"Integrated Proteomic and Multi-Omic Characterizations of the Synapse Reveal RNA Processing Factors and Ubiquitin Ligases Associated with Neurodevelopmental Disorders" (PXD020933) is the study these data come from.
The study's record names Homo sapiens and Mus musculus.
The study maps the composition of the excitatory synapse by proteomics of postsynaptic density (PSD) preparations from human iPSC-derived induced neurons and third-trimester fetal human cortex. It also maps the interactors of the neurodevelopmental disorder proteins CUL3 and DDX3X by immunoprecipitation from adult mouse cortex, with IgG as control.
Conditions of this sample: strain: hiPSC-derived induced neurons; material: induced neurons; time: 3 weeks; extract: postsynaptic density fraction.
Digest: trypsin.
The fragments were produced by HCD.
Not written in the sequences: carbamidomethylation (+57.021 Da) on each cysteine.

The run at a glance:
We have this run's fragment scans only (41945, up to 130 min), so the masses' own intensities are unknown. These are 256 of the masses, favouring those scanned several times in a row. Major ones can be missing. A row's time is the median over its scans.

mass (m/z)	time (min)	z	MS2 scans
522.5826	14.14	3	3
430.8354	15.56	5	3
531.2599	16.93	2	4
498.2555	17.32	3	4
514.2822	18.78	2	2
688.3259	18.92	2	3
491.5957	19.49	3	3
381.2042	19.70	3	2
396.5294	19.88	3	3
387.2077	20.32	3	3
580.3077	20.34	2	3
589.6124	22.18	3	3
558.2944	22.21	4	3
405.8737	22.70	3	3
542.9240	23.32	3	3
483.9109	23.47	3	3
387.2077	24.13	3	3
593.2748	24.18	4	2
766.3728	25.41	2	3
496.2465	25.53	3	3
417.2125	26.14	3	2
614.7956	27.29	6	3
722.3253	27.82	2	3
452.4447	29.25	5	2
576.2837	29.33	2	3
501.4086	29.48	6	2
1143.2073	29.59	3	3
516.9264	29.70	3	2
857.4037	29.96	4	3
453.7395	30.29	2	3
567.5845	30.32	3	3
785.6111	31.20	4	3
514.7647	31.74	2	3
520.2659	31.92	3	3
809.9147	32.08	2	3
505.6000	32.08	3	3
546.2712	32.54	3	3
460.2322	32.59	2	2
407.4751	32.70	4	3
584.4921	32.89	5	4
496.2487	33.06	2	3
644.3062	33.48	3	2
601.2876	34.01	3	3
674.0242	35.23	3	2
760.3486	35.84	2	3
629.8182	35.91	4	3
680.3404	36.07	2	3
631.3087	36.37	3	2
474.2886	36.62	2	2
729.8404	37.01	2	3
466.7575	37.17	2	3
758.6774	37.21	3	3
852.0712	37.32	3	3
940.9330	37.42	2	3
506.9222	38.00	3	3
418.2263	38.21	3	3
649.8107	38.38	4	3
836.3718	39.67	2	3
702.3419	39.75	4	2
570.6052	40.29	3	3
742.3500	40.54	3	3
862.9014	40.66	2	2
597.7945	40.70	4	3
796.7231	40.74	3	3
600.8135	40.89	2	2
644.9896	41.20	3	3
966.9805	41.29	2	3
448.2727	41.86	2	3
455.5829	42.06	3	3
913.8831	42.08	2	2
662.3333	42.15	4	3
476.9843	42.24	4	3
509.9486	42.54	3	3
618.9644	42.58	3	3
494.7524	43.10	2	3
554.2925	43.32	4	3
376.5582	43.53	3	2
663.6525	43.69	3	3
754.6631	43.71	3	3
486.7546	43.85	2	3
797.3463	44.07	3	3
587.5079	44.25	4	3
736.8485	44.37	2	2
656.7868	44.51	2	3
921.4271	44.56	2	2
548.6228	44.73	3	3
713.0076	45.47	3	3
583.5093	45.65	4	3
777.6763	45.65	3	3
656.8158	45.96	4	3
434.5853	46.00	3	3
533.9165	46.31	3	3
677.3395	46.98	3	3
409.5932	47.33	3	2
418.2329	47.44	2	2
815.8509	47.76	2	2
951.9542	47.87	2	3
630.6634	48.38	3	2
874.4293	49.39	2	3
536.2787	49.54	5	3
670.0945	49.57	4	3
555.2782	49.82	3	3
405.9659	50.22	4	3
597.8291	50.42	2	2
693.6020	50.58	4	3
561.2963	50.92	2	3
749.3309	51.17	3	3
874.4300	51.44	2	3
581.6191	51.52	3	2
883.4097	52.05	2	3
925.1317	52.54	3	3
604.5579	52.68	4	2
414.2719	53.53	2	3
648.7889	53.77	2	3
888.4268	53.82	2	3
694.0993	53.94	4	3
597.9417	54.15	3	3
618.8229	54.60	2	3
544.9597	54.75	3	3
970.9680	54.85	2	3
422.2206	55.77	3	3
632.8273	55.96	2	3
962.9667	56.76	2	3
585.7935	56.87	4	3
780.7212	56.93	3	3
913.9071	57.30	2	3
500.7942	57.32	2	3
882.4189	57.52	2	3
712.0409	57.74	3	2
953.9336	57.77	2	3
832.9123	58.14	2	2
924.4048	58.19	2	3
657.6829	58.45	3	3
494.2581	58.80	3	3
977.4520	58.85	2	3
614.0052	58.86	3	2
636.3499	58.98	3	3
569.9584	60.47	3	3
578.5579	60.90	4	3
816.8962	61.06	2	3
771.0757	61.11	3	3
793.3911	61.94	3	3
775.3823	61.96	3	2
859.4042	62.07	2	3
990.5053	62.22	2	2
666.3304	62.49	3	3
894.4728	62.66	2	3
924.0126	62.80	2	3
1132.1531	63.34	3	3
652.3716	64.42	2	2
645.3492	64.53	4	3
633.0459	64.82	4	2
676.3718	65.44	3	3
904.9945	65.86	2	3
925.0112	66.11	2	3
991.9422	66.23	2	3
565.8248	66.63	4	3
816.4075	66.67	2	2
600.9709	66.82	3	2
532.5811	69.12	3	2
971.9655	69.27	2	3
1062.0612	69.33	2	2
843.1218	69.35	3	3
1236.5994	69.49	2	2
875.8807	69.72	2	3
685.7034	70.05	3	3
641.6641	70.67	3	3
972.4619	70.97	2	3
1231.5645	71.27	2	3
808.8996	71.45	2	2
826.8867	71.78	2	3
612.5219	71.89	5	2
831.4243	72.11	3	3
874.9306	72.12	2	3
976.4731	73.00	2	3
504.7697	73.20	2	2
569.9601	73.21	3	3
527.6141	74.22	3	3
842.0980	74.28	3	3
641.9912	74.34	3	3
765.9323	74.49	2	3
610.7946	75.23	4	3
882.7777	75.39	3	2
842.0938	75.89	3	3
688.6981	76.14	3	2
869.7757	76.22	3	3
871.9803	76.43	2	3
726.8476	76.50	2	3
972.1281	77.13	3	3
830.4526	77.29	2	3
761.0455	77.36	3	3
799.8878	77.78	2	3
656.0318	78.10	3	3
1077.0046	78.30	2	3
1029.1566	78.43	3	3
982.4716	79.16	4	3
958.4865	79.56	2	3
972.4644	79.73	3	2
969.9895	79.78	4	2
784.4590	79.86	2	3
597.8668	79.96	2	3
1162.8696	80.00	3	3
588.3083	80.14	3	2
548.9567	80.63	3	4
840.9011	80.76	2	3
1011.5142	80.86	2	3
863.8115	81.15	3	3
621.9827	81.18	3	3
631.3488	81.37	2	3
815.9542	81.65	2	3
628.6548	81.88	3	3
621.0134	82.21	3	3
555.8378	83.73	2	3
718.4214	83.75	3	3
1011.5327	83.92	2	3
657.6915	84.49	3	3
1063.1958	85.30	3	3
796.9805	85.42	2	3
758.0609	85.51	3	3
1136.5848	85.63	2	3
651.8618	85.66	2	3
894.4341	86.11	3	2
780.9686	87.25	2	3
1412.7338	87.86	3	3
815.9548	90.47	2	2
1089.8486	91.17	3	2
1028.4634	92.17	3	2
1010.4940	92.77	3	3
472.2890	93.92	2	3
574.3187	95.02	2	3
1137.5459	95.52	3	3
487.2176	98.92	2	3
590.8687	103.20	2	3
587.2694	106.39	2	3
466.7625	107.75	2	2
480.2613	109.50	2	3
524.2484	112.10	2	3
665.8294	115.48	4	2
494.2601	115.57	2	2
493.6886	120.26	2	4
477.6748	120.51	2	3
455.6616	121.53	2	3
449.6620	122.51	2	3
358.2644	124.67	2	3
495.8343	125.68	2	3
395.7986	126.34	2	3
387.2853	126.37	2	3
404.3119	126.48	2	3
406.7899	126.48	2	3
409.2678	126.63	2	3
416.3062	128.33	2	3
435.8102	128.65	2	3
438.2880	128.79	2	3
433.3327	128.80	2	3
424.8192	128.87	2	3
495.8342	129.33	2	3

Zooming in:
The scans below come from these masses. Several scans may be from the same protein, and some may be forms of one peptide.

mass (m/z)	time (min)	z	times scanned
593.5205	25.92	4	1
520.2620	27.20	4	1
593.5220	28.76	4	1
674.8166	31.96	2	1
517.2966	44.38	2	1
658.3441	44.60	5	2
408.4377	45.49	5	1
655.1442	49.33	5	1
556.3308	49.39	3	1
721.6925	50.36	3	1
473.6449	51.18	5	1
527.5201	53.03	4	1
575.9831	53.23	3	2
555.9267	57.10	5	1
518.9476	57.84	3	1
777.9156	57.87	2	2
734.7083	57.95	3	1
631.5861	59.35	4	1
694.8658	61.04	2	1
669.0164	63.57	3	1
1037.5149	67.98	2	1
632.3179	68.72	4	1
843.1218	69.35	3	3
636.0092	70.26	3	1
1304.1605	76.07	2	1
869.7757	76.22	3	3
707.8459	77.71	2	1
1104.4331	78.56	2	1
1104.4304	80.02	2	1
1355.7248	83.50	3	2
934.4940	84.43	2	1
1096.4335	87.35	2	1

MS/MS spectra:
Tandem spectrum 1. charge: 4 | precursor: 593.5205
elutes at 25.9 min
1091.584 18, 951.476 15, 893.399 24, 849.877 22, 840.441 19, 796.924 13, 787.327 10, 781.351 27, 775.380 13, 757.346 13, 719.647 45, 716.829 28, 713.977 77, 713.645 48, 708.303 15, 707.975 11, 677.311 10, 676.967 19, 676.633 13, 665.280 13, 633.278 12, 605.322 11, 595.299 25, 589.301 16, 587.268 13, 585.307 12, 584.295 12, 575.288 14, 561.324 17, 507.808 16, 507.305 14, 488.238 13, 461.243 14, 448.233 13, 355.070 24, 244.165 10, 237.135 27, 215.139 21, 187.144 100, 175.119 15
Interpreted peaks:
ion	m/z
y1	175.119
y11++	716.829
y12++	781.351
y13++	849.877
y14++	893.399
y16+++	676.633
y17+++	719.647
y18+++	757.346
b2	215.139
a2	187.144
y16+++ isotope	676.967
Candidate sequences:
  TLENQSHETLEREN(+0.98)QECPR	low
  TLENQSHETLERENQ(+0.98)ECPR	very low

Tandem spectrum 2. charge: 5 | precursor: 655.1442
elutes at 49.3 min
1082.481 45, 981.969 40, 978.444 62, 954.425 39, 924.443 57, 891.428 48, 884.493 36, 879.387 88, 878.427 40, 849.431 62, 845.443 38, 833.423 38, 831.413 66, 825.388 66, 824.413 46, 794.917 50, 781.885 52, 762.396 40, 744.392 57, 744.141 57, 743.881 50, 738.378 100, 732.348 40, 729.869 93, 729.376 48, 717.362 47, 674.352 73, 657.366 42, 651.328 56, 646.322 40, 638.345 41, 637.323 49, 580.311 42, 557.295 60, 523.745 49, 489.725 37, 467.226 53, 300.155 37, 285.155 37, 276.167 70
Interpreted peaks:
ion	m/z
y7	891.428
y11++	674.352
y12++	738.378
y13++	794.917
y14++	845.443
y22+++	849.431
b3	300.155
y12-H2O++	729.376
y12-NH3++	729.869
b5-H2O	467.226
b6-H2O	580.311
b16-H2O++	833.423
internal-VGQ	285.155
Candidate sequences:
  EAVGQLKPTGKEDTQTLQSLQKENQELMK	fairly high

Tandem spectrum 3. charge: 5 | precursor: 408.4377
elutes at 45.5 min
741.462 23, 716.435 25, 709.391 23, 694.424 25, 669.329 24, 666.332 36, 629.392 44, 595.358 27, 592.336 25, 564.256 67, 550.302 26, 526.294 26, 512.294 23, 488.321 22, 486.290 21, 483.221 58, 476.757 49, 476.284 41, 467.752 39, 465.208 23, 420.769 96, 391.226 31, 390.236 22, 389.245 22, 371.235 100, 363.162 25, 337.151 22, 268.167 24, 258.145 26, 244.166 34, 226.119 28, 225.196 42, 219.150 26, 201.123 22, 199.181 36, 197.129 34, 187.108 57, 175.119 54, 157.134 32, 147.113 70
Interpreted peaks:
ion	m/z
y1	147.113
y4	486.290
y6	741.462
y6++	371.235
y7++	420.769
y10++	592.336
y2-H2O	258.145
y8-H2O++	476.284
b4-H2O	483.221
b6-H2O	709.391
b8-H2O++	476.757
b9-H2O++	526.294
Candidate sequences:
  ENKELLKDVEVVRPLEK	fairly high

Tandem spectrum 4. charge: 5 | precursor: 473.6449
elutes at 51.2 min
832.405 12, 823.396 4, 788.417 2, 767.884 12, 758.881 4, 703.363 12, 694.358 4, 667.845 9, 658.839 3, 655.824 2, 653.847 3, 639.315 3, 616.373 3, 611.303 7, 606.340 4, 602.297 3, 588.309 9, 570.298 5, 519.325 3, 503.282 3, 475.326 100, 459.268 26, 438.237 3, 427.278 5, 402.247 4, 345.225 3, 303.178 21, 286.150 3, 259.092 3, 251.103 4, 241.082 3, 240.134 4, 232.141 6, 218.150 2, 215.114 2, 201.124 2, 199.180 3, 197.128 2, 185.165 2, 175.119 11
Interpreted peaks:
ion	m/z
y1	175.119
y2	232.141
y3	303.178
y4	402.247
y5	459.268
y6	588.309
b11++	611.303
b12++	667.845
b13++	703.363
b14++	767.884
b15++	832.405
y2-NH3	215.114
y3-NH3	286.150
y6-H2O	570.298
b2-H2O	240.134
b11-H2O++	602.297
b12-H2O++	658.839
b13-H2O++	694.358
b14-H2O++	758.881
b15-H2O++	823.396
internal-EE-H2O	241.082
internal-EE	259.092
Candidate sequences:
  EKHAAEVARDNLAEELEGVAGR	high

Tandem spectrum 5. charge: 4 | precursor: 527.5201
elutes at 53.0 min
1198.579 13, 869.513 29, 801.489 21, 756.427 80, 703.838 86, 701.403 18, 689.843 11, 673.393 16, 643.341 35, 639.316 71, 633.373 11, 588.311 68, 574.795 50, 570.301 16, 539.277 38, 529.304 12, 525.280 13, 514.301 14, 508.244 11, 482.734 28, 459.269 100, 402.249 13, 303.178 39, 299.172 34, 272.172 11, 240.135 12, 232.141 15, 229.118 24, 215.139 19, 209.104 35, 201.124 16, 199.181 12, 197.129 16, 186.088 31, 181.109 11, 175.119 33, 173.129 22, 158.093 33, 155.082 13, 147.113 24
Against scan 4, the neutral mass is about 257.14 Da lighter. Shared peaks include scan 4's y1, y2, y3, y4, y5 and y6. Shifted by that mass, divided by the ion's charge: that scan's b11++ to 482.734 (b9++ here), b12++ to 539.277 (b10++ here), b13++ to 574.795 (b11++ here), b14++ to 639.316 (b12++ here), b15++ to 703.838 (b13++ here).
Interpreted peaks:
ion	m/z
y1	175.119
y2	232.141
y3	303.178
y4	402.249
y5	459.269
y6	588.311
b2	209.104
b9++	482.734
b10++	539.277
b11++	574.795
b12++	639.316
b13++	703.838
y1-NH3	158.093
y6-H2O	570.301
a2	181.109
internal-EV-CO	201.124
internal-EV	229.118
internal-NLA	299.172
Candidate sequences:
  HAAEVARDNLAEELEGVAGR	high

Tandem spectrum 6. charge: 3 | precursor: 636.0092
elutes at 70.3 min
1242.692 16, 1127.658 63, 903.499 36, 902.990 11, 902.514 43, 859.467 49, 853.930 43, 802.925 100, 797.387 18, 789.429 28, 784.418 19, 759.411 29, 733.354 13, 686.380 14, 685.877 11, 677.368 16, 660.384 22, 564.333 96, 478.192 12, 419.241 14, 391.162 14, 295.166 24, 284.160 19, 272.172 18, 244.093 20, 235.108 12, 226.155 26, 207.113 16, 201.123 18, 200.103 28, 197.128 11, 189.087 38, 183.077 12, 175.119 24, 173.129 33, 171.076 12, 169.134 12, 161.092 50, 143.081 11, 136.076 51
Interpreted peaks:
ion	m/z
y1	175.119
y2	272.172
y3	419.241
y5	660.384
y6	789.429
y7	902.514
y9	1127.658
y9++	564.333
y10	1242.692
y11++	685.877
y12++	759.411
y13++	802.925
y14++	859.467
y15++	902.990
b2	189.087
y11-NH3++	677.368
b2-H2O	171.076
b3-H2O	284.160
a2	161.092
internal-SL-CO	173.129
internal-SL	201.123
internal-SF-CO	207.113
internal-PK	226.155
internal-SF	235.108
internal-QD	244.093
internal-FQD	391.162
internal-SFQD	478.192
y11++ isotope	686.380
Candidate sequences:
  TSLSFQDPKLELQFPR	high

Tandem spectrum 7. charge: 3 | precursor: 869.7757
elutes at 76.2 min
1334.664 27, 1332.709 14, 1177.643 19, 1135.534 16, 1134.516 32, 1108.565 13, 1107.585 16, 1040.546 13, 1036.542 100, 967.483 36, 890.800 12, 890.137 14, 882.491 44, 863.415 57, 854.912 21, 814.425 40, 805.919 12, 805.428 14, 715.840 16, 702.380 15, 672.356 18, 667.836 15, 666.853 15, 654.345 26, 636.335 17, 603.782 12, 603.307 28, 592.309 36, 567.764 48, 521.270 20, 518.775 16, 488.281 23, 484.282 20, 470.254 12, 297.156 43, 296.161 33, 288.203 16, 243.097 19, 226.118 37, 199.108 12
Interpreted peaks:
ion	m/z
y2	288.203
y4	488.281
y5	603.307
y6	702.380
y10	1134.516
y10++	567.764
y13++	715.840
y16++	863.415
b2	199.108
b5	484.282
b7	672.356
b9	882.491
b12	1177.643
y9-H3PO4++	470.254
y10-H3PO4	1036.542
y10-H3PO4++	518.775
y11-H3PO4	1107.585
y13-H3PO4	1332.709
y13-H3PO4++	666.853
y16-H3PO4++	814.425
y16-NH3++	854.912
b7-H2O	654.345
internal-PQ	226.118
internal-PPT	296.161
internal-PQA	297.156
internal-PPTPQ	521.270
internal-PPTPQA	592.309
Candidate sequences:
  TPTLASTPIPPTPQAPS(+79.97)PAVDAEIR	fairly high

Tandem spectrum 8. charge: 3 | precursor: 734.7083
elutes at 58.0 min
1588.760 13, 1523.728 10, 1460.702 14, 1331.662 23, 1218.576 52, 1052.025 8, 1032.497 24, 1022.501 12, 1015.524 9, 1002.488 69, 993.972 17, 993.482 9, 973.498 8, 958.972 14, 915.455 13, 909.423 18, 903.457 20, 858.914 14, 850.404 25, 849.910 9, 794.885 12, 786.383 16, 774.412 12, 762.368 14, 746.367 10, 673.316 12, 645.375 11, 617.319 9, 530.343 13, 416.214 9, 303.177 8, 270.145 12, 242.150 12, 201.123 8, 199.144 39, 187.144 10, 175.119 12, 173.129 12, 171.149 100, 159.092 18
Interpreted peaks:
ion	m/z
y4	530.343
y5	645.375
y6	774.412
y7	903.457
y8	1032.497
y9	1218.576
y10	1331.662
y11	1460.702
y12	1588.760
y12++	794.885
y13++	858.914
y14++	915.455
y15++	958.972
y16++	1002.488
y17++	1052.025
b2	199.144
y13-H2O++	849.910
y13-NH3++	850.404
y16-H2O++	993.482
y16-NH3++	993.972
a2	171.149
internal-SL-CO	173.129
internal-SL	201.123
internal-LQ	242.150
internal-SSLQ	416.214
immonium W	159.092
Candidate sequences:
  VVSSLQQEIWEEEDLNRK	high

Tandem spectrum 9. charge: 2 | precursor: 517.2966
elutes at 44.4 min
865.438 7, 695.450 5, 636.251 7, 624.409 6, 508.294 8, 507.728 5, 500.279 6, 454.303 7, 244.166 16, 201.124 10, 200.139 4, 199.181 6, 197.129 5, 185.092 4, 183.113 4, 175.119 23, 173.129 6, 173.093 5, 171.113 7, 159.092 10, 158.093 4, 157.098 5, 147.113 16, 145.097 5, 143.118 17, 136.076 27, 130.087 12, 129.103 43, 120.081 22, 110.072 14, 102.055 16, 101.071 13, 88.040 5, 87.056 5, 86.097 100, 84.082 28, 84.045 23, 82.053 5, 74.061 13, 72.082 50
Interpreted peaks: none made
Candidate sequences: no reliable match

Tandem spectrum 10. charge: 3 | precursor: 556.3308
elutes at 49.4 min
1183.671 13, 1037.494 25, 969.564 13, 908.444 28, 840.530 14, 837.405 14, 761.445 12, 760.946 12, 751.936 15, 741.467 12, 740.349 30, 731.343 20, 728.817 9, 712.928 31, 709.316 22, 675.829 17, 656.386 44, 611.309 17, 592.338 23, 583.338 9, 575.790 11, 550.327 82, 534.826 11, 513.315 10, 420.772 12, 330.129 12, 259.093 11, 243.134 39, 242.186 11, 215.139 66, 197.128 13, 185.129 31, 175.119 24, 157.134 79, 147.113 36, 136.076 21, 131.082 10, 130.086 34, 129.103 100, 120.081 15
Compared with scan 3, this peptide measures about 371.18 Da lighter. The peaks in common include that scan's y1, y6, y7++ and y10++.
Interpreted peaks:
ion	m/z
y1	147.113
y6	741.467
y7	840.530
y7++	420.772
y8	969.564
y9++	534.826
y10	1183.671
y10++	592.338
y11++	656.386
y12++	712.928
y13+++	513.315
b2	243.134
b13++	760.946
y1-H2O	129.103
y1-NH3	130.086
y10-H2O++	583.338
b13-H2O++	751.936
a2	215.139
p-H2O+++	550.327
internal-LK	242.186
b13++ isotope	761.445
Candidate sequences:
  ELLKDVEVVRPLEK	high

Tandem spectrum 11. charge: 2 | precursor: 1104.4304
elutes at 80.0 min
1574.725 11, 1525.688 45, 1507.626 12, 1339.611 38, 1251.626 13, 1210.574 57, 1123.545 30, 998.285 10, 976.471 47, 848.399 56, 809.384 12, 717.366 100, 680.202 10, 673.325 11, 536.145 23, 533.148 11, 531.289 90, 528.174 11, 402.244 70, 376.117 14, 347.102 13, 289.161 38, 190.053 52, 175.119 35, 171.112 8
Interpreted peaks:
ion	m/z
y1	175.119
y2	289.161
y3	402.244
y4	531.289
y5	717.366
y6	848.399
y7	976.471
y8	1123.545
y9	1210.574
y10	1339.611
y12	1525.688
b1	190.053
b3	376.117
b4	536.145
b8	998.285
internal-EGC	347.102
Candidate sequences:
  (+42.01)-M(+15.99)EGCM(+15.99)GEESFQMWELNR	high

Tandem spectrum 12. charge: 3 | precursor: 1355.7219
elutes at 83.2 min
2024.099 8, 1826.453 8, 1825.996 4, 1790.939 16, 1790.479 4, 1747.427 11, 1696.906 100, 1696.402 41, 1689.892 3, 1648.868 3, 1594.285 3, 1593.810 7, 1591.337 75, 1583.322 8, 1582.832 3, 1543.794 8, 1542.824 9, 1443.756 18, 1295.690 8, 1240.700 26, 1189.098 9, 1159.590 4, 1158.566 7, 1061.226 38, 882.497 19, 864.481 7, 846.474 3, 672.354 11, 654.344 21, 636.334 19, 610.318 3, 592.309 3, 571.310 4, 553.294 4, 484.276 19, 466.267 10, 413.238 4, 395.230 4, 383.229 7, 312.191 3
Interpreted peaks:
ion	m/z
y12	1240.700
y19	2024.099
y25++	1295.690
y28++	1443.756
y30++	1542.824
y31++	1591.337
y33++	1696.402
b4	413.238
b5	484.276
b6	571.310
b7	672.354
b9	882.497
b19	1825.996
y31-NH3++	1582.832
b4-H2O	395.230
b5-H2O	466.267
b6-H2O	553.294
b7-H2O	654.344
b9-H2O	864.481
b31-H2O++	1543.794
internal-PTL	312.191
internal-PTLA	383.229
internal-PPTPQA	592.309
y31-NH3++ isotope	1583.322
y33++ isotope	1696.906
Candidate sequences:
  TPTLASTPIPPTPQAPSPAVDAEIRAQDAPLSLLQTQGGR picked at isotope +2	fairly high

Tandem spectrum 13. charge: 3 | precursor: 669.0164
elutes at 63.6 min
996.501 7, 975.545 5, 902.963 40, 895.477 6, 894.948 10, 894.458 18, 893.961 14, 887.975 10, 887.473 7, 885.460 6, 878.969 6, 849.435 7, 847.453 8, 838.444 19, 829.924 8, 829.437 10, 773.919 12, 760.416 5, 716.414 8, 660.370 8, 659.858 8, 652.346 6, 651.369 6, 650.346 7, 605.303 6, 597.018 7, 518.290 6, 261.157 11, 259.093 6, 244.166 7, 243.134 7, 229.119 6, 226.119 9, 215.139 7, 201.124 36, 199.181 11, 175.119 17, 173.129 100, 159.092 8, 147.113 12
Interpreted peaks:
ion	m/z
y1	147.113
y2	261.157
y4	518.290
y6	760.416
y7	847.453
y8	975.545
y11++	659.858
y12++	716.414
y13++	773.919
y14++	838.444
y15++	902.963
b2	201.124
y7-H2O	829.437
y14-NH3++	829.924
y15-H2O++	893.961
y15-NH3++	894.458
a2	173.129
internal-TL	215.139
internal-DL	229.119
internal-LE	243.134
internal-EE	259.093
Candidate sequences:
  SLEEDLETLKSLEKENK	high

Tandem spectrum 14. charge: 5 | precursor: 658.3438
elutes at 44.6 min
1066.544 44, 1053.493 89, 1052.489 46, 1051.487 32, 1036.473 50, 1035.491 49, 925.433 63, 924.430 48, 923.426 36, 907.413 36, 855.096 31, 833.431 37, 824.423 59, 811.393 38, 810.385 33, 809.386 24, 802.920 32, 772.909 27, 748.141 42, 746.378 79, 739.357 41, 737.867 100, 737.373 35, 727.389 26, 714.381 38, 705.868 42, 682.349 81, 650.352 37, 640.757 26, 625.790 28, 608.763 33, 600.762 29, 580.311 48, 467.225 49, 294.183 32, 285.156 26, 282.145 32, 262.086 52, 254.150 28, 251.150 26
Against scan 2, this peptide measures about 16.00 Da heavier. Shifted by that mass, divided by the ion's charge: scan 2's y7 to 907.413, y11++ to 682.349, y12++ to 746.378, y13++ to 802.920.
Interpreted peaks:
ion	m/z
y7	907.413
y11++	682.349
y12++	746.378
y13++	802.920
y6-CH4SO	714.381
y11-CH4SO++	650.352
y12-H2O++	737.373
y12-NH3++	737.867
b3-H2O	282.145
b5-H2O	467.225
b6-H2O	580.311
b16-H2O++	833.431
internal-VGQ	285.156
Candidate sequences:
  EAVGQLKPTGKEDTQTLQSLQKENQELM(+15.99)K	low

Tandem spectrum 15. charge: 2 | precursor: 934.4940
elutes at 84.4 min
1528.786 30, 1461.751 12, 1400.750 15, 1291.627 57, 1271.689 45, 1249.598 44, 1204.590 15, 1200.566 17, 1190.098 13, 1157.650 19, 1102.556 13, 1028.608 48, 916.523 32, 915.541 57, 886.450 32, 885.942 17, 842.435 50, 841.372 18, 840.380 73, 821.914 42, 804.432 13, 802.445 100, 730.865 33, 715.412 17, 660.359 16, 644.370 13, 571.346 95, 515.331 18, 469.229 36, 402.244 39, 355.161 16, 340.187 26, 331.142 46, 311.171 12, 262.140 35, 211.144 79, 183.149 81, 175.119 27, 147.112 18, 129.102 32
Interpreted peaks:
ion	m/z
y1	175.119
y4	402.244
y5	515.331
y6	644.370
y7	715.412
y8	802.445
y9	915.541
y10	1028.608
y11	1157.650
y12	1271.689
y14	1528.786
b2	211.144
b3	340.187
b4	469.229
b7	840.380
a2	183.149
Candidate sequences:
  (+26.02)-ALEEQNELLSAELGGLR	fairly high

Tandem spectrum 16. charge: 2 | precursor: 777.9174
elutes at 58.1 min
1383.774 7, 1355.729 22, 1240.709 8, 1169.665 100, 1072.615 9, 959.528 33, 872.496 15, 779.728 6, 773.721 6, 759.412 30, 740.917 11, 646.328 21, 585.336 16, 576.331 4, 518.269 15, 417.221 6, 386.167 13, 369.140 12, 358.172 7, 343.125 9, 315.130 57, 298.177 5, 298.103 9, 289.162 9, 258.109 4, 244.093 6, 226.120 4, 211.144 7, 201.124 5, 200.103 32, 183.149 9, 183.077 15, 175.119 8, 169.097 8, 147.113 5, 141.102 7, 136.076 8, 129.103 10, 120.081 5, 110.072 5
Interpreted peaks:
ion	m/z
y1	175.119
y3	289.162
y4	417.221
y5	518.269
y6	646.328
y7	759.412
y8	872.496
y9	959.528
y10	1072.615
y11	1169.665
y11++	585.336
y12	1240.709
y13	1355.729
b2	200.103
b3	315.130
b4	386.167
y11-H2O++	576.331
b2-NH3	183.077
b3-NH3	298.103
b4-NH3	369.140
a4	358.172
internal-AP-CO	141.102
internal-AP	169.097
internal-PL-CO	183.149
internal-LS	201.124
internal-PL	211.144
internal-QD	244.093
internal-PLS	298.177
Candidate sequences:
  AQDAPLSLLQTQGGR	high

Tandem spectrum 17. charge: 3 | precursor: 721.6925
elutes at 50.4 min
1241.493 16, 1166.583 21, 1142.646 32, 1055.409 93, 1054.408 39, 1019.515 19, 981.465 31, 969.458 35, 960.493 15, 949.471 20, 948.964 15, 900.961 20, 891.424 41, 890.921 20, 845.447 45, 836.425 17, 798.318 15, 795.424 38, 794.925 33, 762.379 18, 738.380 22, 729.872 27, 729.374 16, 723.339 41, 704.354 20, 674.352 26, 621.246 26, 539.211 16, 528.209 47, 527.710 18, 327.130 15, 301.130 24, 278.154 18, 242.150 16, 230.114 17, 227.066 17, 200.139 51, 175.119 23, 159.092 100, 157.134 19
Against scan 2, the neutral mass is about 1108.63 Da lighter. Shared peaks include scan 2's y7, y11++, y12++, y13++ and y14++.
Interpreted peaks:
ion	m/z
y2	278.154
y6	762.379
y7	891.424
y8	1019.515
y11++	674.352
y12++	738.380
y13++	794.925
y14++	845.447
y12-H2O++	729.374
y12-NH3++	729.872
y15-NH3++	900.961
b2-H2O	227.066
y13++ isotope	795.424
Candidate sequences:
  EDTQTLQSLQKENQELMK	fairly high

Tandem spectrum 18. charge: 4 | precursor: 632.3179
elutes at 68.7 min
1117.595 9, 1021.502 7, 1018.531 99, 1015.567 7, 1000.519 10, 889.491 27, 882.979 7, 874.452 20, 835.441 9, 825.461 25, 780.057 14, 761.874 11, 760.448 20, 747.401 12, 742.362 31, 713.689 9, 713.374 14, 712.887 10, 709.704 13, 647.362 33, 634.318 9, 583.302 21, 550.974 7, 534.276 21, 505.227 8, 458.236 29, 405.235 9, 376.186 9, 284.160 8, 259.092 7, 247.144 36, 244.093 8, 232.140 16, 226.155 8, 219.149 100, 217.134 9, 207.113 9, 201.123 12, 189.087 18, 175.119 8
Against scan 6, this peptide measures about 620.24 Da heavier. Recurring here: that scan's b2 and y1. Shifted by that mass, divided by the ion's charge: scan 6's y9++ to 874.452 (y14++ here).
Interpreted peaks:
ion	m/z
y1	175.119
y2	232.140
y4	458.236
y12++	761.874
y14++	874.452
y14+++	583.302
y18+++	742.362
y19+++	780.057
b2	189.087
b10	1117.595
y12-H3PO4++	712.887
y14-H3PO4++	825.461
y15-H3PO4++	882.979
b3-H2O	284.160
Candidate sequences:
  TSLSFQDPKLELQFPRT(+79.97)PEGR	medium

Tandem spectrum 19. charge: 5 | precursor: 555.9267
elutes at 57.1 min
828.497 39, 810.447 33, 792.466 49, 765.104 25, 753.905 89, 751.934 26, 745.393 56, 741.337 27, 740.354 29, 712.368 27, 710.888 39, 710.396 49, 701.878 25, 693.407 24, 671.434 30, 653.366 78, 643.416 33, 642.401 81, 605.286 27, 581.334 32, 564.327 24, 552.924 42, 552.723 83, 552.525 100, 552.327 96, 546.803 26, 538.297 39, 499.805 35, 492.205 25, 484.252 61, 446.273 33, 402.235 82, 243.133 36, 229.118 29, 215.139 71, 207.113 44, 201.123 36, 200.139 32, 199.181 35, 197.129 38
Interpreted peaks:
ion	m/z
y4	402.235
y6	643.416
y8	828.497
y10++	499.805
y11++	564.327
y19+++	693.407
b2	243.133
b5-H2O	581.334
b13-H2O++	751.934
p-H2O^5	552.327
p-NH3^5	552.525
p-NH3^5 isotope	552.723
p-NH3^5 2nd isotope	552.924
Candidate sequences:
  ELLKDVEVVRPLEKEAVGQLKPTGK	fairly high

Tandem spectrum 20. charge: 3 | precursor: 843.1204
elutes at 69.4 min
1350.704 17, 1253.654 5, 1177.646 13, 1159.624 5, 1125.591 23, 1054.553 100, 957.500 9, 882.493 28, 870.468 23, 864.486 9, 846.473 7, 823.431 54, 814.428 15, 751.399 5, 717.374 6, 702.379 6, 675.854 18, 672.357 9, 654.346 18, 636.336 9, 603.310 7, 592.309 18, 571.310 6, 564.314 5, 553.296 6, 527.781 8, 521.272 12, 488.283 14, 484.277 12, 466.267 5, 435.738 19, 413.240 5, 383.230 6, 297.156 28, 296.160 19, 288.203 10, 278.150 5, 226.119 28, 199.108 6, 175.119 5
Relative to scan 7, the neutral mass is about 79.97 Da lighter. Recurring here: that scan's b5, b7, b9, b12, y2, y4, y5 and y6. Moved by the same mass, divided by the ion's charge: scan 7's y10 to 1054.553, y10++ to 527.781, y13++ to 675.854, y16++ to 823.431.
Interpreted peaks:
ion	m/z
y1	175.119
y2	288.203
y4	488.283
y5	603.310
y6	702.379
y8	870.468
y8++	435.738
y9	957.500
y10	1054.553
y10++	527.781
y11	1125.591
y12	1253.654
y13	1350.704
y13++	675.854
y16++	823.431
b2	199.108
b4	413.240
b5	484.277
b6	571.310
b7	672.357
b9	882.493
b12	1177.646
y14-H2O++	717.374
y16-H2O++	814.428
b5-H2O	466.267
b6-H2O	553.296
b7-H2O	654.346
b8-H2O	751.399
b9-H2O	864.486
internal-PQ	226.119
internal-PPT-H2O	278.150
internal-PPT	296.160
internal-PQA	297.156
internal-PTLA	383.230
internal-PPTPQ	521.272
internal-PPTPQA	592.309
Candidate sequences:
  TPTLASTPIPPTPQAPSPAVDAEIR	high

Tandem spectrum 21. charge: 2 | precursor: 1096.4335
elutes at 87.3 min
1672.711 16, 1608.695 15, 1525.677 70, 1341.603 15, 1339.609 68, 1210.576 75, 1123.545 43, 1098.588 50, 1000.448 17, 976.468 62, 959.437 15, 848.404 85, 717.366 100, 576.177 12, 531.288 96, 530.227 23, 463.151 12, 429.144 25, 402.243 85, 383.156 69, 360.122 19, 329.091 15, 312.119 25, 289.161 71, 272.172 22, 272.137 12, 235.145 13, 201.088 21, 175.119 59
Compared with scan 11, the neutral mass is about 15.99 Da lighter. The peaks in common include scan 11's y4, y5, y6, y7, y8, y9, y10 and y12. Shifted by that mass: scan 11's b3 to 360.122.
Interpreted peaks:
ion	m/z
y1	175.119
y2	289.161
y3	402.243
y4	531.288
y5	717.366
y6	848.404
y7	976.468
y8	1123.545
y9	1210.576
y10	1339.609
y12	1525.677
y13	1672.711
b3	360.122
y2-NH3	272.137
y7-NH3	959.437
internal-M(+15.99)GEE	463.151
Candidate sequences:
  (+42.01)-MEGCM(+15.99)GEESFQMWELNR	high

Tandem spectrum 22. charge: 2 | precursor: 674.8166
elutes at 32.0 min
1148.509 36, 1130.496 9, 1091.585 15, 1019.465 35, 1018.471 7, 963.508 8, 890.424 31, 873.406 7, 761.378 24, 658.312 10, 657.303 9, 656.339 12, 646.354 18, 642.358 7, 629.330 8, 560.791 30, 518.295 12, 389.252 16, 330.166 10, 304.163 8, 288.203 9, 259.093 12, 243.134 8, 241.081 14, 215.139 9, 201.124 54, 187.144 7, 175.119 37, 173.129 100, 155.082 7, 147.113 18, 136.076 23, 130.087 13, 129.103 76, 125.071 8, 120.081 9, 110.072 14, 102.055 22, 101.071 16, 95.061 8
Interpreted peaks:
ion	m/z
y1	175.119
y2	288.203
y3	389.252
y4	518.295
y5	646.354
y6	761.378
y7	890.424
y8	1019.465
y9	1148.509
b2	201.124
b3	330.166
y5-NH3	629.330
y9-H2O	1130.496
a2	173.129
internal-TL-CO	187.144
internal-TL	215.139
internal-EE-H2O	241.081
internal-LE	243.134
internal-EE	259.093
immonium Q	101.071
immonium E	102.055
Candidate sequences:
  SLEEQ(+0.98)DQETLR	high

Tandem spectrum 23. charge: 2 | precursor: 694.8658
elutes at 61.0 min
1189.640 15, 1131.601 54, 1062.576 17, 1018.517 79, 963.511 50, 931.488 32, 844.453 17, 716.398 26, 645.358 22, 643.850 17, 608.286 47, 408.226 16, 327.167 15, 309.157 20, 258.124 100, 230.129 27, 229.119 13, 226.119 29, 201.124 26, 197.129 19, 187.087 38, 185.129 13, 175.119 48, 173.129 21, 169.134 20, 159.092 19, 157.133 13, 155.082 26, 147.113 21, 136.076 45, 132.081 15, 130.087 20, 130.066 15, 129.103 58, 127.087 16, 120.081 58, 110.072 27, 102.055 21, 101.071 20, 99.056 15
Interpreted peaks:
ion	m/z
y1	175.119
y6	716.398
y7	844.453
y8	931.488
y9	1018.517
y10	1131.601
b2	258.124
a2	230.129
immonium Q	101.071
immonium E	102.055
immonium W	159.092
Candidate sequences:
  AWLSSQVAELER	high

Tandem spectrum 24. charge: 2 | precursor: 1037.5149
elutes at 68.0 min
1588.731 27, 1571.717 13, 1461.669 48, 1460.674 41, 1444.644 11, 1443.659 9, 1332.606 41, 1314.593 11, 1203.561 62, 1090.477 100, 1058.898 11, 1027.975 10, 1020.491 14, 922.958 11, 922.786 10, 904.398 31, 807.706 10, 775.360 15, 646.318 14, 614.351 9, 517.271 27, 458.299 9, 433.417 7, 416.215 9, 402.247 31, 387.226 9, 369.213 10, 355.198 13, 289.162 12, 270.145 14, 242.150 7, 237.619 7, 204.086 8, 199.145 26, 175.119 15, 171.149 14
Compared with scan 8, this peptide measures about 128.09 Da lighter. The peaks in common include scan 8's b2. Moved by the same mass: scan 8's y4 to 402.247 (y3 here), y6 to 646.318 (y5 here), y7 to 775.360 (y6 here), y8 to 904.398 (y7 here), y9 to 1090.477 (y8 here).
Interpreted peaks:
ion	m/z
y1	175.119
y2	289.162
y3	402.247
y4	517.271
y5	646.318
y6	775.360
y7	904.398
y8	1090.477
y9	1203.561
y10	1332.606
y11	1460.674
y12	1588.731
b2	199.145
b6	614.351
y10-H2O	1314.593
y11-NH3	1443.659
y12-NH3	1571.717
b4-H2O	355.198
a2	171.149
internal-LQ	242.150
internal-VSSL	387.226
internal-SSLQ	416.215
y11 isotope	1461.669
Candidate sequences:
  VVSSLQQEIWEEEDLNR	high

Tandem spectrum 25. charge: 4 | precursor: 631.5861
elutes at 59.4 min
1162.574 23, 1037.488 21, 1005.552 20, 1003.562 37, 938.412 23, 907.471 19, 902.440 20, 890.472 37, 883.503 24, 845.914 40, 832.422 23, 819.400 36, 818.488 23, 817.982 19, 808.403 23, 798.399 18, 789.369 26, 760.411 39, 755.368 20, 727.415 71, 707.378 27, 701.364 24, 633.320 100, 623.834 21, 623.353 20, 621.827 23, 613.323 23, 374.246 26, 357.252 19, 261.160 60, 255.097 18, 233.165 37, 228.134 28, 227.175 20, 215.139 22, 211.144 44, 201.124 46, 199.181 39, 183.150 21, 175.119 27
Interpreted peaks:
ion	m/z
y3	357.252
y14++	817.982
y15++	883.503
b2	201.124
y14++ isotope	818.488
Candidate sequences:
  SLGEQDQMTLRPPEKVDLEPLK	low

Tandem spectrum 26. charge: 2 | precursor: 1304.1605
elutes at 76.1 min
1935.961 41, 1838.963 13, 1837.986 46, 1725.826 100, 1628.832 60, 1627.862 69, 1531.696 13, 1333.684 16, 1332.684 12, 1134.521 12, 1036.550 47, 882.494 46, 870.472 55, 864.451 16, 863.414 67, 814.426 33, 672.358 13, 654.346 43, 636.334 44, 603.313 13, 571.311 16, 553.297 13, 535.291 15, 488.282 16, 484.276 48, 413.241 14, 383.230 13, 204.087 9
Same neutral mass as scan 7, at another charge and at about the same time. Recurring here: that scan's b5, b7, b9, y4, y5, y10 and y16++.
Interpreted peaks:
ion	m/z
y4	488.282
y5	603.313
y8	870.472
y10	1134.521
y14	1531.696
y16	1725.826
y16++	863.414
y18	1935.961
b4	413.241
b5	484.276
b6	571.311
b7	672.358
b9	882.494
y10-H3PO4	1036.550
y13-H3PO4	1332.684
y16-H3PO4	1627.862
y16-H3PO4++	814.426
y18-H3PO4	1837.986
b6-H2O	553.297
b7-H2O	654.346
internal-PTLA	383.230
y13-H3PO4 isotope	1333.684
Candidate sequences:
  TPTLASTPIPPTPQAPS(+79.97)PAVDAEIR	fairly high

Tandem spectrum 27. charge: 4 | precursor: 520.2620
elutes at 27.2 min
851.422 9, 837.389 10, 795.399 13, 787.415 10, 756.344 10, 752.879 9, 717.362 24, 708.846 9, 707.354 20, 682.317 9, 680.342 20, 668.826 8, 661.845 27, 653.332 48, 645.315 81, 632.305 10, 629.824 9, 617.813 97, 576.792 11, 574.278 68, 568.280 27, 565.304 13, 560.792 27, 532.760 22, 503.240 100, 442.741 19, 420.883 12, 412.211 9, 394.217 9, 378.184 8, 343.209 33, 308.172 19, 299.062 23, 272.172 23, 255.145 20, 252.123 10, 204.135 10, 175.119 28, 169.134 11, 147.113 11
Interpreted peaks:
ion	m/z
y1	175.119
y2	272.172
y3	343.209
y4	503.240
y4++	252.123
y5	574.278
y6	645.315
b3	308.172
b10++	560.792
b11++	617.813
b11+++	412.211
b12++	653.332
b13++	717.362
b14++	752.879
y2-NH3	255.145
y7-NH3	756.344
b13-NH3++	708.846
Candidate sequences:
  VAHEEERVGLNAQAACAPR	high

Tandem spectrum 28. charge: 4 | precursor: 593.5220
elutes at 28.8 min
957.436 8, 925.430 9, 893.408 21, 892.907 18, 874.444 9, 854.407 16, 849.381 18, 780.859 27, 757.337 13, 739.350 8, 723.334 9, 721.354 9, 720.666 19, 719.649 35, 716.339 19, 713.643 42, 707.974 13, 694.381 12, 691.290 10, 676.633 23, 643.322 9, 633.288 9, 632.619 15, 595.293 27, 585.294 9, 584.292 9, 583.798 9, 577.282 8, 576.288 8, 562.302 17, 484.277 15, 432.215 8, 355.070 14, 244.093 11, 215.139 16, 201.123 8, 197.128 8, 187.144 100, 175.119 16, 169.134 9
Interpreted peaks:
ion	m/z
y1	175.119
y11++	716.339
y12++	780.859
y13++	849.381
y14++	892.907
y16+++	676.633
y17+++	719.649
y18+++	757.337
b2	215.139
b2-H2O	197.128
b11-H2O++	633.288
a2	187.144
internal-N(+0.98)Q	244.093
y14++ isotope	893.408
Candidate sequences:
  TLEN(+0.98)QSHETLERENQECPR	very low
  TLENQ(+0.98)SHETLERENQECPR	very low
  TLENQSHETLERENQECPR picked at isotope +1	very low

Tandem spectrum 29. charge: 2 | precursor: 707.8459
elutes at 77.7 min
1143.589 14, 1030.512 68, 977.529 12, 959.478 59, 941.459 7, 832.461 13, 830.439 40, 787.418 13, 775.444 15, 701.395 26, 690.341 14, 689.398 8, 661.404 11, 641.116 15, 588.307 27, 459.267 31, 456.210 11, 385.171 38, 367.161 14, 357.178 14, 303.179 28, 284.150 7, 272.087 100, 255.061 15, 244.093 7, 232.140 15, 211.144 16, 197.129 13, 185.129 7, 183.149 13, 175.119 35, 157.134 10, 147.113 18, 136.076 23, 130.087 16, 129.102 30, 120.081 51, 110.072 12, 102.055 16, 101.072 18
Against scan 5, the neutral mass is about 692.37 Da lighter. The peaks in common include that scan's y1, y2, y3, y5 and y6.
Interpreted peaks:
ion	m/z
y1	175.119
y2	232.140
y3	303.179
y5	459.267
y6	588.307
y7	701.395
y8	830.439
y9	959.478
y10	1030.512
y11	1143.589
b2	272.087
b3	385.171
b4	456.210
y9-H2O	941.459
b2-NH3	255.061
b3-H2O	367.161
a2	244.093
a3	357.178
internal-LA-CO	157.134
internal-LA	185.129
immonium E	102.055
Candidate sequences:
  (+42.01)-DNLAEELEGVAGR	medium

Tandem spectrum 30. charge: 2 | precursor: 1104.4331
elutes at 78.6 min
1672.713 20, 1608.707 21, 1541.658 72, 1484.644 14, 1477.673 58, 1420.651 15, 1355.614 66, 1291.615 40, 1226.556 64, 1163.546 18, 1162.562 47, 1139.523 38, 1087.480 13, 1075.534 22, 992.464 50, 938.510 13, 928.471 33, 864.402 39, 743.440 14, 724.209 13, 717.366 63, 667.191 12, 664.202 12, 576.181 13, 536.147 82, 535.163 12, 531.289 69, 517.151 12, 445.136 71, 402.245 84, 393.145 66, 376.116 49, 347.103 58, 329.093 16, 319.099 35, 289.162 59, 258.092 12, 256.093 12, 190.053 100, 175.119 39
The same precursor as scan 11. A modification may sit on another residue here, which would move the fragments between the two sites. Recurring here: scan 11's b1, b3, b4, y1, y2, y3, y4 and y5.
Interpreted peaks:
ion	m/z
y1	175.119
y2	289.162
y3	402.245
y4	531.289
y5	717.366
y6	864.402
y7	992.464
y8	1139.523
y9	1226.556
y10	1355.614
y11	1484.644
y12	1541.658
y13	1672.713
b1	190.053
b2	319.099
b3	376.116
b4	536.147
b5	667.191
b6	724.209
y8-CH4SO	1075.534
y9-CH4SO	1162.562
y11-CH4SO	1420.651
y12-CH4SO	1477.673
y13-CH4SO	1608.707
internal-EGC-H2O	329.093
internal-EGC	347.103
Candidate sequences:
  (+42.01)-M(+15.99)EGCMGEESFQM(+15.99)WELNR	high

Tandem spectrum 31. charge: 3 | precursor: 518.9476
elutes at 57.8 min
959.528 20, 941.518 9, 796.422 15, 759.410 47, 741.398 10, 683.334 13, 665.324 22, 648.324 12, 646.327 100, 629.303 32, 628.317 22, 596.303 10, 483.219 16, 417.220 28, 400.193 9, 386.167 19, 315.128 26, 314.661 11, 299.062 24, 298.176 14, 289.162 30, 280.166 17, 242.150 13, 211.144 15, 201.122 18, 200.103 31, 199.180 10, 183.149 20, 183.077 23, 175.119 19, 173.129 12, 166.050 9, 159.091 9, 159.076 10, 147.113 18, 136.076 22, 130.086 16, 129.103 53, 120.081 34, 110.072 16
Same neutral mass as scan 16, at another charge and at about the same time. Recurring here: scan 16's b3, b4, y1, y3, y4, y6, y7 and y9.
Interpreted peaks:
ion	m/z
y1	175.119
y3	289.162
y4	417.220
y6	646.327
y7	759.410
y9	959.528
b2	200.103
b3	315.128
b4	386.167
b5	483.219
b6	596.303
b7	683.334
b8	796.422
y4-NH3	400.193
y6-H2O	628.317
y6-NH3	629.303
y6-H2O++	314.661
y7-H2O	741.398
y9-H2O	941.518
b2-NH3	183.077
b7-H2O	665.324
internal-LS-CO	173.129
internal-PL-CO	183.149
internal-LS	201.122
internal-PL	211.144
internal-LQ	242.150
internal-PLS-H2O	280.166
internal-PLS	298.176
Candidate sequences:
  AQDAPLSLLQTQGGR	high

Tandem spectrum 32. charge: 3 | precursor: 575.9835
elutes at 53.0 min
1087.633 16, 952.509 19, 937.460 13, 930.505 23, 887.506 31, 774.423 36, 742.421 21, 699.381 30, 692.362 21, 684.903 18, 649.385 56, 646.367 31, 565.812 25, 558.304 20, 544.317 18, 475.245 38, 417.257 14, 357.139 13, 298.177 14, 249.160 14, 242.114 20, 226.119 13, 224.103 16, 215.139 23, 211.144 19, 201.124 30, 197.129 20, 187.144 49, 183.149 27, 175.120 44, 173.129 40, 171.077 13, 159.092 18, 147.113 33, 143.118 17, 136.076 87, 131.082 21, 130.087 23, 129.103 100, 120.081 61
Interpreted peaks:
ion	m/z
y1	147.113
y4	417.257
y6	646.367
y7	774.423
y8	887.506
y10	1087.633
y10++	544.317
y12++	649.385
y13++	684.903
y14++	742.421
b9	952.509
y1-H2O	129.103
y1-NH3	130.087
internal-PLS	298.177
Candidate sequences:
  (+43.01)-AQDAPLSLLQTQGGRK	fairly high

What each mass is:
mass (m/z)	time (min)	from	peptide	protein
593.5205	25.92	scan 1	TLENQSHETLEREN(+0.98)QECPR (uncertain)	NES, if the peptide is right
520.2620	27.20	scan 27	VAHEEERVGLNAQAACAPR	NES
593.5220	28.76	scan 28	TLEN(+0.98)QSHETLERENQECPR (modification uncertain)	NES
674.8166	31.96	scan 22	SLEEQ(+0.98)DQETLR	NES
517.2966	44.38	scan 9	no label	-
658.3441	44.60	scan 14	EAVGQLKPTGKEDTQTLQSLQKENQELM(+15.99)K (uncertain)	NES, if the peptide is right
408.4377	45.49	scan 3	ENKELLKDVEVVRPLEK	NES
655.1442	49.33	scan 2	EAVGQLKPTGKEDTQTLQSLQKENQELMK	NES
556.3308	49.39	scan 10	ELLKDVEVVRPLEK	NES
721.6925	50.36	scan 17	EDTQTLQSLQKENQELMK	NES
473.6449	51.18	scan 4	EKHAAEVARDNLAEELEGVAGR	NES
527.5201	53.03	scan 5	HAAEVARDNLAEELEGVAGR	NES
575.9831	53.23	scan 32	(+43.01)-AQDAPLSLLQTQGGRK	NES
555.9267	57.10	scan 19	ELLKDVEVVRPLEKEAVGQLKPTGK	NES
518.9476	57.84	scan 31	AQDAPLSLLQTQGGR	NES
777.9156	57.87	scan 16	AQDAPLSLLQTQGGR	NES
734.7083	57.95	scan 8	VVSSLQQEIWEEEDLNRK	NES
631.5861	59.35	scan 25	SLGEQDQMTLRPPEKVDLEPLK (uncertain)	NES, if the peptide is right
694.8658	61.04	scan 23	AWLSSQVAELER	NES
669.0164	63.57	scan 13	SLEEDLETLKSLEKENK	NES
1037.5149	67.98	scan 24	VVSSLQQEIWEEEDLNR	NES
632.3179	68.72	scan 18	TSLSFQDPKLELQFPRT(+79.97)PEGR (uncertain)	NES, if the peptide is right
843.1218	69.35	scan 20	TPTLASTPIPPTPQAPSPAVDAEIR	NES
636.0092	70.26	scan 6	TSLSFQDPKLELQFPR	NES
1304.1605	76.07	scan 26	TPTLASTPIPPTPQAPS(+79.97)PAVDAEIR	NES
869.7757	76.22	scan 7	TPTLASTPIPPTPQAPS(+79.97)PAVDAEIR	NES
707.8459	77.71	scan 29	(+42.01)-DNLAEELEGVAGR (uncertain)	NES, if the peptide is right
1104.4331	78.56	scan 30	(+42.01)-M(+15.99)EGCMGEESFQM(+15.99)WELNR	NES
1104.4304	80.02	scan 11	(+42.01)-M(+15.99)EGCM(+15.99)GEESFQMWELNR	NES
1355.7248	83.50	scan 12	TPTLASTPIPPTPQAPSPAVDAEIRAQDAPLSLLQTQGGR picked at isotope +2	NES
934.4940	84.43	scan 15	(+26.02)-ALEEQNELLSAELGGLR	NES
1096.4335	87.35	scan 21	(+42.01)-MEGCM(+15.99)GEESFQMWELNR	NES

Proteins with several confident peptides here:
- Scans 2, 3, 4, 5, 6, 7, 8, 10, 11, 12, 13, 15, 16, 17, 19, 20, 21, 22, 23, 24, 26, 27, 28, 30, 31 and 32: 21 peptides of Nestin (NES, P48681). These scans cover residues 1-17, 28-44, 73-94, 124-135, 142-160, 322-337, 382-422, 515-532, 559-637 and 746-756 of its 1621 residues. Scans 1, 14, 18, 25 and 29 may belong here too.